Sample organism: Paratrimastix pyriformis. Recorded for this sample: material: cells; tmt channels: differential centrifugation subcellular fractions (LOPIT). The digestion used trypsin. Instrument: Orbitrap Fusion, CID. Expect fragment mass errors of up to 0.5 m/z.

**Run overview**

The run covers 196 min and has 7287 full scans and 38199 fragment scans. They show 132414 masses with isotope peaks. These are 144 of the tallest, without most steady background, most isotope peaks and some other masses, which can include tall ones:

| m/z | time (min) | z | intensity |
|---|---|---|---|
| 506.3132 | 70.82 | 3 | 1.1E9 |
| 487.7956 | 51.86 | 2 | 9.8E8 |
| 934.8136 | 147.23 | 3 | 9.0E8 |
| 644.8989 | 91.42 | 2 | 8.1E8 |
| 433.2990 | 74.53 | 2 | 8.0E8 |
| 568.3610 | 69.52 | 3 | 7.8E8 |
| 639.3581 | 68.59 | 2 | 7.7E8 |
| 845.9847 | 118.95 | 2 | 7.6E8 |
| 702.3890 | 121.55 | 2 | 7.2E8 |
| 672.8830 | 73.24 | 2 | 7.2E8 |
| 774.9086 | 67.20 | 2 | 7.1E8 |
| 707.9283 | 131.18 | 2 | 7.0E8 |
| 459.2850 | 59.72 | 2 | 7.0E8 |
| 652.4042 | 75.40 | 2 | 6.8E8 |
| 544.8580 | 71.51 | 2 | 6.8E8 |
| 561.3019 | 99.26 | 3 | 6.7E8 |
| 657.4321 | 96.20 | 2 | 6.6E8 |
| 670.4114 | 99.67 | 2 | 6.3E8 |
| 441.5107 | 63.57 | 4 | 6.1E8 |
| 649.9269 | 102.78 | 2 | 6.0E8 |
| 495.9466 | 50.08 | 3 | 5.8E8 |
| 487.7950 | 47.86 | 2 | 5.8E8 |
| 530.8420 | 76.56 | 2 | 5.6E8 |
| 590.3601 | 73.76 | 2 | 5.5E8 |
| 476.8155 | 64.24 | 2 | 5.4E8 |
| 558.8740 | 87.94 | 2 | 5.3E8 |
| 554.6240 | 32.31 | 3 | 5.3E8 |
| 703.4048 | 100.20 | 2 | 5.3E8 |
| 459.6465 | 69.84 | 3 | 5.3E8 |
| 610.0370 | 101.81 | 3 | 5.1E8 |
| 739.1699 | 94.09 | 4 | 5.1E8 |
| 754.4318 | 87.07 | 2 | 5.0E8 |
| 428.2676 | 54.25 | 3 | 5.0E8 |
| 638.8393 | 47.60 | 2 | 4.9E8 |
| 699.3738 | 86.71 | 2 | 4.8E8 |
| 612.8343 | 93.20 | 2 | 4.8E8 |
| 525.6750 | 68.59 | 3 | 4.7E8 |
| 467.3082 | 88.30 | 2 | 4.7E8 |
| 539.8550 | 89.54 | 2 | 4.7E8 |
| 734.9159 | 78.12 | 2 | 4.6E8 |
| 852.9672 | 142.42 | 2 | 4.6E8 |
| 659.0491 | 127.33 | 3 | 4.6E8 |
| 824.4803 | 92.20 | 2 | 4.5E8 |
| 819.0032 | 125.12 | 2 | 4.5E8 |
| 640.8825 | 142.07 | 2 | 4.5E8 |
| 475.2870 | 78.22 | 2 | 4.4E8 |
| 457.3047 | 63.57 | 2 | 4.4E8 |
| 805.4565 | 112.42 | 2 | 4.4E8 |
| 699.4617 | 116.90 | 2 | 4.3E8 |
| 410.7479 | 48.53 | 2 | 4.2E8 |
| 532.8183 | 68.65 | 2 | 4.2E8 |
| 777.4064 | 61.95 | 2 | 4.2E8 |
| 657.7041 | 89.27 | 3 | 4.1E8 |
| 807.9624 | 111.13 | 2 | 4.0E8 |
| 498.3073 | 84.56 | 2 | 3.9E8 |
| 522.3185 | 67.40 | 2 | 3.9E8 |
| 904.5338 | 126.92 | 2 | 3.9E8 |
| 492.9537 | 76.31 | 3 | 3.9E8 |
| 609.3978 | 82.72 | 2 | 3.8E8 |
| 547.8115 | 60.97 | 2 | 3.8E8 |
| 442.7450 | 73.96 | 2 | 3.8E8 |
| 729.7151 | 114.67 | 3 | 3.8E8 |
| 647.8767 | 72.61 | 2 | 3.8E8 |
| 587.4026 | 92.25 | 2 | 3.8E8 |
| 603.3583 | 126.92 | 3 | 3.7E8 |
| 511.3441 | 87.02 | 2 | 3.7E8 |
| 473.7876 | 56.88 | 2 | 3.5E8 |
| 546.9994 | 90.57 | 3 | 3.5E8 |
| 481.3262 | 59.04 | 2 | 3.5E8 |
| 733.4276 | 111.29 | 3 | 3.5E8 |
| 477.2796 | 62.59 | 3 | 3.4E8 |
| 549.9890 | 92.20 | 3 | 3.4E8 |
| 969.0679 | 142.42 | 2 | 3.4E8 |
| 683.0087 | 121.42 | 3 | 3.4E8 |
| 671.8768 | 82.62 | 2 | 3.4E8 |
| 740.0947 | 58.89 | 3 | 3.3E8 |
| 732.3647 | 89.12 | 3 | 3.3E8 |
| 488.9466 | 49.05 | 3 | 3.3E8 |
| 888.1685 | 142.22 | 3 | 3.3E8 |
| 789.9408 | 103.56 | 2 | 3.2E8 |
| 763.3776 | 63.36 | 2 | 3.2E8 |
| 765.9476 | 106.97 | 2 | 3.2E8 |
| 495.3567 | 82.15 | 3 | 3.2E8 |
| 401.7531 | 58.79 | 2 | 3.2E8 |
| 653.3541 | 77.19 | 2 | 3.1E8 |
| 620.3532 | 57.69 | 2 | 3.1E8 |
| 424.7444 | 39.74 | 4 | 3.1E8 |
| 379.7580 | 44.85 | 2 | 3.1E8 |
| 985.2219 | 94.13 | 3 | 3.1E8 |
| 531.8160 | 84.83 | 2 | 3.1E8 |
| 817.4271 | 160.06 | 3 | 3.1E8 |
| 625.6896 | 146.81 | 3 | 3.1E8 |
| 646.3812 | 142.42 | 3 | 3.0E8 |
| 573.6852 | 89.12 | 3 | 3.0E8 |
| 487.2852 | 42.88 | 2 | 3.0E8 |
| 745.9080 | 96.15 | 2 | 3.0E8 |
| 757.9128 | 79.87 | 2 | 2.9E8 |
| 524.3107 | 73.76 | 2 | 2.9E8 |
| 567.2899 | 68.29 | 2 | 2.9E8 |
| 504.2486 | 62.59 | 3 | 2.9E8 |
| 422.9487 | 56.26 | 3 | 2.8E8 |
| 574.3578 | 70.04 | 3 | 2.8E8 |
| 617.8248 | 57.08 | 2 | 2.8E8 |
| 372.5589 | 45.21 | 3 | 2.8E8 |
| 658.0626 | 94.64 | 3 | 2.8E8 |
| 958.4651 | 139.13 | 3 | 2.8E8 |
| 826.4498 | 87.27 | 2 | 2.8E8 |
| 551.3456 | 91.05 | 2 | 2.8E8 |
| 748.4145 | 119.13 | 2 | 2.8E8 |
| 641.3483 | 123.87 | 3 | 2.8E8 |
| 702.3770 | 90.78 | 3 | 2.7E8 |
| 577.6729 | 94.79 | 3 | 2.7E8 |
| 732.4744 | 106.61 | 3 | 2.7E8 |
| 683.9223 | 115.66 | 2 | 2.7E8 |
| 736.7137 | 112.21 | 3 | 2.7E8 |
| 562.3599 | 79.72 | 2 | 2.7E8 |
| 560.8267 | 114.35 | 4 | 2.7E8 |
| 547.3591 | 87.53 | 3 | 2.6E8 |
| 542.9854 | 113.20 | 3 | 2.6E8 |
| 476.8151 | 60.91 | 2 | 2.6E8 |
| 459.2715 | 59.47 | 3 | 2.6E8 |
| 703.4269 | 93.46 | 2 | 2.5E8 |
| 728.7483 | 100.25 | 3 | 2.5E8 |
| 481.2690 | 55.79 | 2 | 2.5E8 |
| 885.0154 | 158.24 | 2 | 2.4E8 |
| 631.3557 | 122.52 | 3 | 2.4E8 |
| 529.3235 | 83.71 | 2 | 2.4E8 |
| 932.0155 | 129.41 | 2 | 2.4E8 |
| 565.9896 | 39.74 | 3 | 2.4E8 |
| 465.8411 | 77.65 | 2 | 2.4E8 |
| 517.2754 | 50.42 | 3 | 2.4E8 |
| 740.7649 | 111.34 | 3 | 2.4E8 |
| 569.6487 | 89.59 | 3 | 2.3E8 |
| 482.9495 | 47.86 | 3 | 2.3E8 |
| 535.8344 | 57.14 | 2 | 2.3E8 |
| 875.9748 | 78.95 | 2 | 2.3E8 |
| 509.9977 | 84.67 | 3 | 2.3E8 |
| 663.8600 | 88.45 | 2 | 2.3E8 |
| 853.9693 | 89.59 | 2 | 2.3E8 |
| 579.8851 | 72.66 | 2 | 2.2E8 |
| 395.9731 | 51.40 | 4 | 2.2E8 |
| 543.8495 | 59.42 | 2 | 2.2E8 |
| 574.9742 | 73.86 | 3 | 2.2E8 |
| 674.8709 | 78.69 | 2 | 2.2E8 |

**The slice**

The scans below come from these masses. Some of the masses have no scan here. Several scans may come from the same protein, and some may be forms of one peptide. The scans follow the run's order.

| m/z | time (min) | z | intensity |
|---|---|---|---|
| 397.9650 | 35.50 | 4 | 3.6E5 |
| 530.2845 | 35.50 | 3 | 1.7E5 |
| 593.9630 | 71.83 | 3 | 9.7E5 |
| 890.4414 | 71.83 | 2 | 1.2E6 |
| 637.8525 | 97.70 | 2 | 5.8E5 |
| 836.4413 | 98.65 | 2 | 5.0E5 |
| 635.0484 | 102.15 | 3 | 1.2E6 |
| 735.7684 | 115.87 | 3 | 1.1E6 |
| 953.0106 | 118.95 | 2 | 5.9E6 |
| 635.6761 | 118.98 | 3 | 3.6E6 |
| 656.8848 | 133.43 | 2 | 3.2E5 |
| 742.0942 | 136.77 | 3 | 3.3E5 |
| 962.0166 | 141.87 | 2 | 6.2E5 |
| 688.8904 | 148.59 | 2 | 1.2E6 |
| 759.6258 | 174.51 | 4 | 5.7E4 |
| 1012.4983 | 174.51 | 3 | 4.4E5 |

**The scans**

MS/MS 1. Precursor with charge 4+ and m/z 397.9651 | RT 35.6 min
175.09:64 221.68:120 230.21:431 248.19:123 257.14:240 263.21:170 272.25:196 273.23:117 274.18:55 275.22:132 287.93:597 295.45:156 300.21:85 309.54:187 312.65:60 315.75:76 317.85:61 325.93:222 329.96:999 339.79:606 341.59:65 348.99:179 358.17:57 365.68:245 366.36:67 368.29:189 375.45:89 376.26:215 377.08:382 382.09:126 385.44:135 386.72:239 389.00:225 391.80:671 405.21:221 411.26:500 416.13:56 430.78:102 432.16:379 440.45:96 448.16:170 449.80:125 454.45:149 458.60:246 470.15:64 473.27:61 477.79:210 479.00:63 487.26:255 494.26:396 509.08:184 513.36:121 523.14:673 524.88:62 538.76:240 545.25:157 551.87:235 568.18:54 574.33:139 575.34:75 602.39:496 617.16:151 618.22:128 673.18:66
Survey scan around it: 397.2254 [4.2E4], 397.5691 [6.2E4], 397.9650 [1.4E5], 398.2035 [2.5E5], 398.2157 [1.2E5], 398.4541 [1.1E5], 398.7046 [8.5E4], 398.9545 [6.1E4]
Peak labels: 376.26 -> y1 | 513.36 -> y2 | 494.26 -> y6 2+ | 329.96 -> y6 3+ | 551.87 -> y7 2+ | 416.13 -> b1 | 487.26 -> b2 | 602.39 -> b3 | 673.18 -> b4 | 538.76 -> b7 2+ | 358.17 -> y1-H2O | 574.33 -> a3
First choice: (+229.16)-WADAEHHHK(+229.16) (confident, 99%)
Source protein: Pre-mRNA-processing factor 39 (PAPYR_996, A0ABQ8UTB1)

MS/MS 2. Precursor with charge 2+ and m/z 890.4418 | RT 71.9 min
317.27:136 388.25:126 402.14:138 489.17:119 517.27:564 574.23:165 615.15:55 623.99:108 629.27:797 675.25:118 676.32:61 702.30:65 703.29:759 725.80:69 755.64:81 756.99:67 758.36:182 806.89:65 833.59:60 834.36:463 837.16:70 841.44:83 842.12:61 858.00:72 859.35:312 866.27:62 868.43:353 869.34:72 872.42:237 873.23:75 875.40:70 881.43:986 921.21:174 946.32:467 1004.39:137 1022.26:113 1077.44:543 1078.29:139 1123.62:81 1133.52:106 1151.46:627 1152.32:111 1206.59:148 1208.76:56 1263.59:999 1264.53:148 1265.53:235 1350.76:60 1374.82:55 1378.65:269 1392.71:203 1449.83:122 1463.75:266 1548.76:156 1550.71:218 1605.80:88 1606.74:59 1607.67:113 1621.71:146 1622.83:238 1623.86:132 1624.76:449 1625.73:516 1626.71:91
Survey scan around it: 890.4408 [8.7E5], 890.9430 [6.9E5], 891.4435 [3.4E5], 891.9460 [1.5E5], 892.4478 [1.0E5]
Peak labels: 402.14 -> y4 | 629.27 -> y7 | 758.36 -> y8 | 859.35 -> y9 | 946.32 -> y10 | 1077.44 -> y11 | 1206.59 -> y12 | 1263.59 -> y13 | 1392.71 -> y14 | 1463.75 -> y15 | 317.27 -> b1 | 388.25 -> b2 | 517.27 -> b3 | 574.23 -> b4 | 703.29 -> b5 | 834.36 -> b6 | 921.21 -> b7 | 1022.26 -> b8 | 1151.46 -> b9 | 1265.53 -> b11 | 1378.65 -> b12 | 1449.83 -> b13 | 1548.76 -> b14 | 1605.80 -> b15 | 841.44 -> y9-H2O | 1004.39 -> b8-H2O | 1133.52 -> b9-H2O | 489.17 -> a3 | 675.25 -> a5 | 881.43 -> precursor-H2O 2+ | 1078.29 -> y11 M+1 | 1152.32 -> b9 M+1 | 1264.53 -> y13 M+1 | 1606.74 -> b15 M+1
First choice: (+229.16)-SAEGEMSTEGGLAVGR (confident, 99%)
Source protein: Cell adhesion protein byn-1 (PAPYR_10882, A0ABQ8U7N8)

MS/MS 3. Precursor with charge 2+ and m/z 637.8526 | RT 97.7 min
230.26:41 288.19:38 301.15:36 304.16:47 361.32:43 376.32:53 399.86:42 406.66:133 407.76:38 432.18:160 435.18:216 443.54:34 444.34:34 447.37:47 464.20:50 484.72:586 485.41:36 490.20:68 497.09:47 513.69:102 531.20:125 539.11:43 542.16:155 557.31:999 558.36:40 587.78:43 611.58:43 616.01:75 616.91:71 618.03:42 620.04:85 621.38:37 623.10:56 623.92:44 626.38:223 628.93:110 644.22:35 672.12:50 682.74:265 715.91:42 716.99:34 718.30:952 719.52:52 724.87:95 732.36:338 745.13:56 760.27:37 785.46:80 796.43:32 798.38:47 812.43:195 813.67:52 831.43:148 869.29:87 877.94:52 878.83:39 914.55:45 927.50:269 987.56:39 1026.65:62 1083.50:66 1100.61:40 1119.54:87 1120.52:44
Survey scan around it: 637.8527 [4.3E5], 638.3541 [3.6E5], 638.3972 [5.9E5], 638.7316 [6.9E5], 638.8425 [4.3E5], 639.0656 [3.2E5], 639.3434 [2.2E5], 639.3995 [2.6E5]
Peak labels: 444.34 -> y4 | 557.31 -> y5 | 785.46 -> y7 | 914.55 -> y8 | 361.32 -> b1 | 490.20 -> b2 | 718.30 -> b4 | 831.43 -> b5 | 1100.61 -> b8 | 628.93 -> precursor-H2O 2+ | 558.36 -> y5 M+1
First choice: (+229.16)-MELDLPTAR (confident, 99%)
Source protein: Elongator complex protein 1 (PAPYR_4137, A0ABQ8UKK3)

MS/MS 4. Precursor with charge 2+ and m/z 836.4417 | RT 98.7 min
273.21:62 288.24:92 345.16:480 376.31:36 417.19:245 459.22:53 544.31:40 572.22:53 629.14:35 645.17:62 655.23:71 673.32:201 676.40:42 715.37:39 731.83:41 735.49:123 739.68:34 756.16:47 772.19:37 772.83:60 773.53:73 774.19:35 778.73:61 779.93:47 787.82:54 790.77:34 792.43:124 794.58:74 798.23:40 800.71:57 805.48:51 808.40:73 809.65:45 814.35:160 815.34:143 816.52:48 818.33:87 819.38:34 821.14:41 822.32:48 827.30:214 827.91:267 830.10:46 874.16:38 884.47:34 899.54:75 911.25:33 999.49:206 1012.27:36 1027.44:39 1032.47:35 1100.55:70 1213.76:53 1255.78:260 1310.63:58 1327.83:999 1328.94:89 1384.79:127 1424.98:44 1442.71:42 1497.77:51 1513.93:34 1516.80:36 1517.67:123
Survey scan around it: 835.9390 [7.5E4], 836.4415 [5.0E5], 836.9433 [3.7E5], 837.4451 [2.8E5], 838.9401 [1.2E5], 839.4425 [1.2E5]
Peak labels: 288.24 -> y2 | 417.19 -> y3 | 773.53 -> y6 | 999.49 -> y8 | 1100.55 -> y9 | 1213.76 -> y10 | 1327.83 -> y11 | 345.16 -> b1 | 459.22 -> b2 | 572.22 -> b3 | 673.32 -> b4 | 899.54 -> b6 | 1027.44 -> b7 | 1255.78 -> b9 | 1384.79 -> b10 | 1497.77 -> b11 | 884.47 -> y7-H2O | 1310.63 -> y11-NH3 | 544.31 -> a3 | 827.30 -> precursor-H2O 2+ | 1328.94 -> y11 M+1
First choice: (+229.16)-N(+0.98)NLTPEQLDELR (probable, 95%)
Source protein: Cell adhesion protein byn-1 (PAPYR_10882, A0ABQ8U7N8)

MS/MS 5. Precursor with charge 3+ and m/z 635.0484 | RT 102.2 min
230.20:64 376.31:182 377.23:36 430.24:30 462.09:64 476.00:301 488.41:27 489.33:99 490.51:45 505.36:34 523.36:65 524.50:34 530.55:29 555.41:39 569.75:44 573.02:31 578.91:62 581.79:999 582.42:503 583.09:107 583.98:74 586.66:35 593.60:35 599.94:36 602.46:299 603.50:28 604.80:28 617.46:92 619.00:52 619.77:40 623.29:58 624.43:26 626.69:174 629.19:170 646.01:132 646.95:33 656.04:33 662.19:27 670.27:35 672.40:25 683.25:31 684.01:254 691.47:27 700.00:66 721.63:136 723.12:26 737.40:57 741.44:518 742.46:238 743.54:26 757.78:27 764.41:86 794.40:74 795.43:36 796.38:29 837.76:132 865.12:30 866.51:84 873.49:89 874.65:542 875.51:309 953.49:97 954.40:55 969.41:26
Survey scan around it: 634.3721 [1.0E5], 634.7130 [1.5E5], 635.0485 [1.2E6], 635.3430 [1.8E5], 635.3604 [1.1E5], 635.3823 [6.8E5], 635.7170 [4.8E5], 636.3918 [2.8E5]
Peak labels: 376.31 -> y1 | 523.36 -> y2 | 670.27 -> y3 | 741.44 -> y4 | 953.49 -> y6 | 656.04 -> y7 2+ | 737.40 -> y8 2+ | 430.24 -> b2 | 476.00 -> b4 2+ | 581.79 -> b6 2+ | 617.46 -> b7 2+ | 764.41 -> b9 2+ | 505.36 -> y2-H2O | 629.19 -> precursor-H2O 3+ | 377.23 -> y1 M+1 | 742.46 -> y4 M+1 | 954.40 -> y6 M+1
First choice: (+229.16)-SLYK(+229.16)PDAFFK(+229.16) (confident, 99%)
Source protein: Cell adhesion protein byn-1 (PAPYR_10882, A0ABQ8U7N8)

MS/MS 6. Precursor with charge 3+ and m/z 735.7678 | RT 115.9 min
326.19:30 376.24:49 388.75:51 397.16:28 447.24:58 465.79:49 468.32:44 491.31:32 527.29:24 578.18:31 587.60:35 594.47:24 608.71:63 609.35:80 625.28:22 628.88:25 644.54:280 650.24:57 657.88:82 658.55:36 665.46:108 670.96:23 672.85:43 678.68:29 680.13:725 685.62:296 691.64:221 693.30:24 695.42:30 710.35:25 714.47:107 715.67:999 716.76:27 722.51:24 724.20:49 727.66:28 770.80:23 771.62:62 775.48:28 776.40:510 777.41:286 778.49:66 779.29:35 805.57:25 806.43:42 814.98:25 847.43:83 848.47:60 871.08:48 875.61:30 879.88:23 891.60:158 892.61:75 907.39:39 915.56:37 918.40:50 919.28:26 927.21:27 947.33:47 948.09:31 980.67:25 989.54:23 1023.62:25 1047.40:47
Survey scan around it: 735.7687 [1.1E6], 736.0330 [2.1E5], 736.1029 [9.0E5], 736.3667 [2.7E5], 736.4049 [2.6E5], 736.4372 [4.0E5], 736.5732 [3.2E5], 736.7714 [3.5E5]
Peak labels: 491.31 -> y2 | 776.40 -> y5 | 847.43 -> y6 | 918.40 -> y7 | 989.54 -> y8 | 657.88 -> y11 2+ | 527.29 -> b3 | 695.42 -> b5 | 891.60 -> b7 | 644.54 -> b11 2+ | 680.13 -> b12 2+ | 715.67 -> b13 2+ | 777.41 -> y5 M+1 | 892.61 -> b7 M+1 | 919.28 -> y7 M+1
First choice: (+229.16)-VVVPAPVPEVAAAPSTK(+229.16)N(+0.98) (probable, 90%)
Source protein: PARP-type domain-containing protein (PAPYR_1744, A0ABQ8USX8)

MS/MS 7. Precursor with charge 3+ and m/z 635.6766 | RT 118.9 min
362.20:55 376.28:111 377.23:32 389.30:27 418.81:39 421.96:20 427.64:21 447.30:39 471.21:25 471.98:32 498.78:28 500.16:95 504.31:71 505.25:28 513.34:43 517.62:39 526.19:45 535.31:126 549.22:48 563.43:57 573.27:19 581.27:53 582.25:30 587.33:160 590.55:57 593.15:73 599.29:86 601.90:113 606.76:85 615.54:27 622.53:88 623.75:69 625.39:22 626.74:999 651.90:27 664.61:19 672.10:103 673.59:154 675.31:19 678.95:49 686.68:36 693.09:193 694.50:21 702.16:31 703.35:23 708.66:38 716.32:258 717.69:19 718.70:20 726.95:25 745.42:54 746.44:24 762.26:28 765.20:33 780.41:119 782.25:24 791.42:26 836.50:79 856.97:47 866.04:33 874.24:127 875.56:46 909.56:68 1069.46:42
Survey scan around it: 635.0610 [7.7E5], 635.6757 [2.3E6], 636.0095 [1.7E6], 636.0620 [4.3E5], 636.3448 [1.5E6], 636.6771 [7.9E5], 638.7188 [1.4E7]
Peak labels: 389.30 -> y3 | 549.22 -> y4 | 693.09 -> y6 | 780.41 -> y7 | 909.56 -> y8 | 1069.46 -> y9 | 535.31 -> y9 2+ | 513.34 -> b3 | 836.50 -> b6 | 606.76 -> b9 2+ | 626.74 -> b10-H2O 2+ or b4
First choice: (+229.16)-GILLPLC(+57.02)ESGSC(+57.02)TLR (confident, 99%)
Source protein: Cell adhesion protein byn-1 (PAPYR_10882, A0ABQ8U7N8)

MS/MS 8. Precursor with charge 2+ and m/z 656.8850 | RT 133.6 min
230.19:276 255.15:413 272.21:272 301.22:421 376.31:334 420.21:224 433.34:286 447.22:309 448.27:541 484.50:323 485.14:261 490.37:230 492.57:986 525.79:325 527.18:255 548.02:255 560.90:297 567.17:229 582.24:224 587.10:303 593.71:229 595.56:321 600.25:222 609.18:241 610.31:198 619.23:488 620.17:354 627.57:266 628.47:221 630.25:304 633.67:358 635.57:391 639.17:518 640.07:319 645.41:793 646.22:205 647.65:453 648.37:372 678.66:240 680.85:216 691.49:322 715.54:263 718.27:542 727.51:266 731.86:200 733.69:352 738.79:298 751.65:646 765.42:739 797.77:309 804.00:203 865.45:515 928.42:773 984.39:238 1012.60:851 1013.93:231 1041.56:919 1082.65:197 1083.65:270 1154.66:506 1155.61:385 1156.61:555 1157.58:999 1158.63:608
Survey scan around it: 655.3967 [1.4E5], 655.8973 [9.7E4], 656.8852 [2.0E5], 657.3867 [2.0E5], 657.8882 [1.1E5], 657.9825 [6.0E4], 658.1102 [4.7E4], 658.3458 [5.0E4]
Peak labels: 272.21 -> y2 | 718.27 -> y6 | 865.45 -> y7 | 433.34 -> y7 2+ | 1012.60 -> y8 | 301.22 -> b1 | 448.27 -> b2 | 765.42 -> b5 | 928.42 -> b6 | 1041.56 -> b7 | 420.21 -> a2 | 567.17 -> a3 | 647.65 -> precursor-H2O 2+
First choice: (+229.16)-AFFGLYLPR (confident, 99%)
Source protein: DNA polymerase epsilon catalytic subunit (PAPYR_5192, A0ABQ8UL03)

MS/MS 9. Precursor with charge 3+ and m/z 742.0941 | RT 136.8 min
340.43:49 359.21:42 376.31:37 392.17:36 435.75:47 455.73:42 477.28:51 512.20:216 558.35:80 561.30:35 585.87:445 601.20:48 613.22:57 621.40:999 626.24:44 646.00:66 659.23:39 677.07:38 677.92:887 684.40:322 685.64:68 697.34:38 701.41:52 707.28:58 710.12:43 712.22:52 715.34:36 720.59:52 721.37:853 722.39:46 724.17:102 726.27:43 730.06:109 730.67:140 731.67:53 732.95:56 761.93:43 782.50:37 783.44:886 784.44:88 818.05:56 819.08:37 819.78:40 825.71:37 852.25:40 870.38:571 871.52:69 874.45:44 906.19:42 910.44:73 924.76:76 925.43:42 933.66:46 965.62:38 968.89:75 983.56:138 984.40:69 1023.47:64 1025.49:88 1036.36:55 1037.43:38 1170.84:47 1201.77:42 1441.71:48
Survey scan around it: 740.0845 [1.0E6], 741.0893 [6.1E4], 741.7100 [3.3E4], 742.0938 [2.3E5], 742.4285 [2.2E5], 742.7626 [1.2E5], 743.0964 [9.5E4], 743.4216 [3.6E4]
Peak labels: 359.21 -> y3 | 783.44 -> y7 | 870.38 -> y8 | 983.56 -> y9 | 1201.77 -> y11 | 601.20 -> y11 2+ | 613.22 -> b4 | 684.40 -> b5 | 910.44 -> b7 | 1023.47 -> b8 | 512.20 -> b8 2+ | 585.87 -> b9 2+ | 621.40 -> b10 2+ | 677.92 -> b11 2+ | 1441.71 -> b12 | 721.37 -> b12 2+ | 933.66 -> b16 2+ | 1025.49 -> b18 2+ | 784.44 -> y7 M+1 | 871.52 -> y8 M+1 | 984.40 -> y9 M+1
First choice: (+229.16)-AQALAPELFALSPAQQAIR (confident, 99%)
Source protein: Elongator complex protein 1 (PAPYR_4137, A0ABQ8UKK3)

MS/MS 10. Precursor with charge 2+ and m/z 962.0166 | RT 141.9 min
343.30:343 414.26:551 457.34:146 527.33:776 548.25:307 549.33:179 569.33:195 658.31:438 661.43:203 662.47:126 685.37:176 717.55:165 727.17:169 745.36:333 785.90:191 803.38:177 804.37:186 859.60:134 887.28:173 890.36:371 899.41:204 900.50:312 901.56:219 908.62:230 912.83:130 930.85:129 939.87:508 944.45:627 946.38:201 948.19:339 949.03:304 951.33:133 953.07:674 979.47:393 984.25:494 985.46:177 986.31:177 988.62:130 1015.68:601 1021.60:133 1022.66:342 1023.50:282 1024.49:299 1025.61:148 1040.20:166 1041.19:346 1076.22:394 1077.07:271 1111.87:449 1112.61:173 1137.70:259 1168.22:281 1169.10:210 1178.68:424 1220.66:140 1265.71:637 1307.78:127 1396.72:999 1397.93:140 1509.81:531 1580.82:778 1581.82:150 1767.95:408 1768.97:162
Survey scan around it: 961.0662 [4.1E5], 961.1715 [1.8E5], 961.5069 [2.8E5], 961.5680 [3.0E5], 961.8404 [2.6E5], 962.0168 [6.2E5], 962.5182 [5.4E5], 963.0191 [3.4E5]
Peak labels: 685.37 -> y5 | 887.28 -> y7 | 944.45 -> y8 | 1015.68 -> y9 | 1178.68 -> y10 | 1265.71 -> y11 | 1396.72 -> y12 | 1509.81 -> y13 | 1580.82 -> y14 | 343.30 -> b1 | 414.26 -> b2 | 527.33 -> b3 | 658.31 -> b4 | 745.36 -> b5 | 908.62 -> b6 | 979.47 -> b7 | 1137.70 -> b9 | 1220.66 -> b10-H2O | 1307.78 -> b11-H2O | 717.55 -> a5 | 953.07 -> precursor-H2O 2+ | 1581.82 -> y14 M+1
First choice: (+229.16)-LALMSYAGTTSYFLR (confident, 99%)
Source protein: Cell adhesion protein byn-1 (PAPYR_10882, A0ABQ8U7N8)

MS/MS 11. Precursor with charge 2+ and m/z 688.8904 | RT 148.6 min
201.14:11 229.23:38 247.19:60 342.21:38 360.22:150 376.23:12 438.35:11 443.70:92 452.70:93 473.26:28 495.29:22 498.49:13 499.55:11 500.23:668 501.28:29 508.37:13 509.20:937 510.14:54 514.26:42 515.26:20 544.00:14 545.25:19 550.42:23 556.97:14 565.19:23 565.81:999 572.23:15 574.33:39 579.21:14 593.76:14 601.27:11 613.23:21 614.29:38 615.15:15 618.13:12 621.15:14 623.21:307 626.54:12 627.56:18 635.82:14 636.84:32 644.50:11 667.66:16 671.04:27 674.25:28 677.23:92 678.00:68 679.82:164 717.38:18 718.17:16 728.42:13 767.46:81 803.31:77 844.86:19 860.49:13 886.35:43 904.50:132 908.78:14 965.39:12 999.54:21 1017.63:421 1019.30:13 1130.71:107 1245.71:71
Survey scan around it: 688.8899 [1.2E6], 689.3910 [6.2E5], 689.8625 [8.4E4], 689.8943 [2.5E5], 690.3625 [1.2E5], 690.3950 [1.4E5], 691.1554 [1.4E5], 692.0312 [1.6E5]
Peak labels: 247.19 -> y2 | 360.22 -> y3 | 473.26 -> y4 | 574.33 -> y5 | 803.31 -> b5 | 904.50 -> b6 | 1017.63 -> b7 | 1130.71 -> b8 | 1245.71 -> b9 | 229.23 -> y2-H2O | 342.21 -> y3-H2O | 886.35 -> b6-H2O | 999.54 -> b7-H2O | 679.82 -> precursor-H2O 2+
First choice: (+229.16)-TITEETILDL (confident, 99%)
Source protein: Cell adhesion protein byn-1 (PAPYR_10882, A0ABQ8U7N8)

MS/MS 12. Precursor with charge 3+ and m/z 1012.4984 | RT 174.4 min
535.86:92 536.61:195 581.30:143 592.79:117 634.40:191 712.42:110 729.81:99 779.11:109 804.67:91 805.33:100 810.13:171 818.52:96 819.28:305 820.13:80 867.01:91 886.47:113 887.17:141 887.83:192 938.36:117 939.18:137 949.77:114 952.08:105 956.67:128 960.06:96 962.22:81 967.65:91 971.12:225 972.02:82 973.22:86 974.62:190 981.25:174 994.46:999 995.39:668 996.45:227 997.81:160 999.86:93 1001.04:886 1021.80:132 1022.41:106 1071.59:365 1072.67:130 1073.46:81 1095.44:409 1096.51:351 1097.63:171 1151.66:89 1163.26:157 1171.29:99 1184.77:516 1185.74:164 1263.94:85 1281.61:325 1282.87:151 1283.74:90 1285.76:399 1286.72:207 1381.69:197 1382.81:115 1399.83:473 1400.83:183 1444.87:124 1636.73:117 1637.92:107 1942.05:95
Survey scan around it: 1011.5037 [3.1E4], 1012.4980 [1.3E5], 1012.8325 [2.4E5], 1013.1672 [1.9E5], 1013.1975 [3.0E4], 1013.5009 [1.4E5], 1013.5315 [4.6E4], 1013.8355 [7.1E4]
Peak labels: 581.30 -> y5 | 712.42 -> y6 | 994.46 -> y9 | 1095.44 -> y10 | 1281.61 -> y11 | 1636.73 -> y14 | 819.28 -> y14 2+ | 1071.59 -> b7 | 1184.77 -> b8 | 1285.76 -> b9 | 1399.83 -> b10 | 971.12 -> b14 2+ | 1021.80 -> b15 2+ | 810.13 -> y14-H2O 2+ | 867.01 -> y15-H2O 2+ | 1381.69 -> b10-H2O | 804.67 -> b12-H2O 2+ | 962.22 -> b14-H2O 2+ | 995.39 -> y9 M+1 | 1072.67 -> b7 M+1 | 1096.51 -> y10 M+1 | 1185.74 -> b8 M+1 | 1286.72 -> b9 M+1 | 1382.81 -> b10-H2O M+1 | 1400.83 -> b10 M+1 | 1637.92 -> y14 M+1
First choice: (+229.16)-NWEEVLALTNPEEWTPNAMYAATR (probable, 90%)
Source protein: Cell adhesion protein byn-1 (PAPYR_10882, A0ABQ8U7N8)

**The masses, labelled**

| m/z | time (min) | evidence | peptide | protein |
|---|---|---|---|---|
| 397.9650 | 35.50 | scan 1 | (+229.16)-WADAEHHHK(+229.16) | Pre-mRNA-processing factor 39 (A0ABQ8UTB1) |
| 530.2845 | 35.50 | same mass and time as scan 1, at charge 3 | (+229.16)-WADAEHHHK(+229.16) | Pre-mRNA-processing factor 39 (A0ABQ8UTB1) |
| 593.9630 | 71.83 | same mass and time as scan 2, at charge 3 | (+229.16)-SAEGEMSTEGGLAVGR | Cell adhesion protein byn-1 (A0ABQ8U7N8) |
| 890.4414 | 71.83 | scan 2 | (+229.16)-SAEGEMSTEGGLAVGR | Cell adhesion protein byn-1 (A0ABQ8U7N8) |
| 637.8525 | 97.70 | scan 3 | (+229.16)-MELDLPTAR | Elongator complex protein 1 (A0ABQ8UKK3) |
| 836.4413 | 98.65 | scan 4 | (+229.16)-N(+0.98)NLTPEQLDELR | Cell adhesion protein byn-1 (A0ABQ8U7N8) |
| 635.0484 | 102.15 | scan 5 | (+229.16)-SLYK(+229.16)PDAFFK(+229.16) | Cell adhesion protein byn-1 (A0ABQ8U7N8) |
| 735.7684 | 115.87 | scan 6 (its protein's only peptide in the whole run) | (+229.16)-VVVPAPVPEVAAAPSTK(+229.16)N(+0.98) | PARP-type domain-containing protein (A0ABQ8USX8) (rests on one peptide) |
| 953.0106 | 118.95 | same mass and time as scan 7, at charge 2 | (+229.16)-GILLPLC(+57.02)ESGSC(+57.02)TLR | Cell adhesion protein byn-1 (A0ABQ8U7N8) |
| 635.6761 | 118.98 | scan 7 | (+229.16)-GILLPLC(+57.02)ESGSC(+57.02)TLR | Cell adhesion protein byn-1 (A0ABQ8U7N8) |
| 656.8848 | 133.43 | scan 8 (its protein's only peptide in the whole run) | (+229.16)-AFFGLYLPR | DNA polymerase epsilon catalytic subunit (A0ABQ8UL03) (rests on one peptide) |
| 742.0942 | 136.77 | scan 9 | (+229.16)-AQALAPELFALSPAQQAIR | Elongator complex protein 1 (A0ABQ8UKK3) |
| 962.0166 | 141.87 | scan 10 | (+229.16)-LALMSYAGTTSYFLR | Cell adhesion protein byn-1 (A0ABQ8U7N8) |
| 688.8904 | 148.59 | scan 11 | (+229.16)-TITEETILDL | Cell adhesion protein byn-1 (A0ABQ8U7N8) |
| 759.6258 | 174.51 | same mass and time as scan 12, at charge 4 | (+229.16)-NWEEVLALTNPEEWTPNAMYAATR | Cell adhesion protein byn-1 (A0ABQ8U7N8) |
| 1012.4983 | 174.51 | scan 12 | (+229.16)-NWEEVLALTNPEEWTPNAMYAATR | Cell adhesion protein byn-1 (A0ABQ8U7N8) |

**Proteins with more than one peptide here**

- Scans 2, 4, 5, 7, 10, 11 and 12: 7 peptides of Cell adhesion protein byn-1 (PAPYR_10882, A0ABQ8U7N8). These scans cover residues 261-284, 328-352, 378-392, 440-451 and 521-546 of its 546 residues.
- Scans 3 and 9: 2 peptides of Elongator complex protein 1 (PAPYR_4137, A0ABQ8UKK3). These scans cover residues 403-411 and 1447-1465 of its 1558 residues.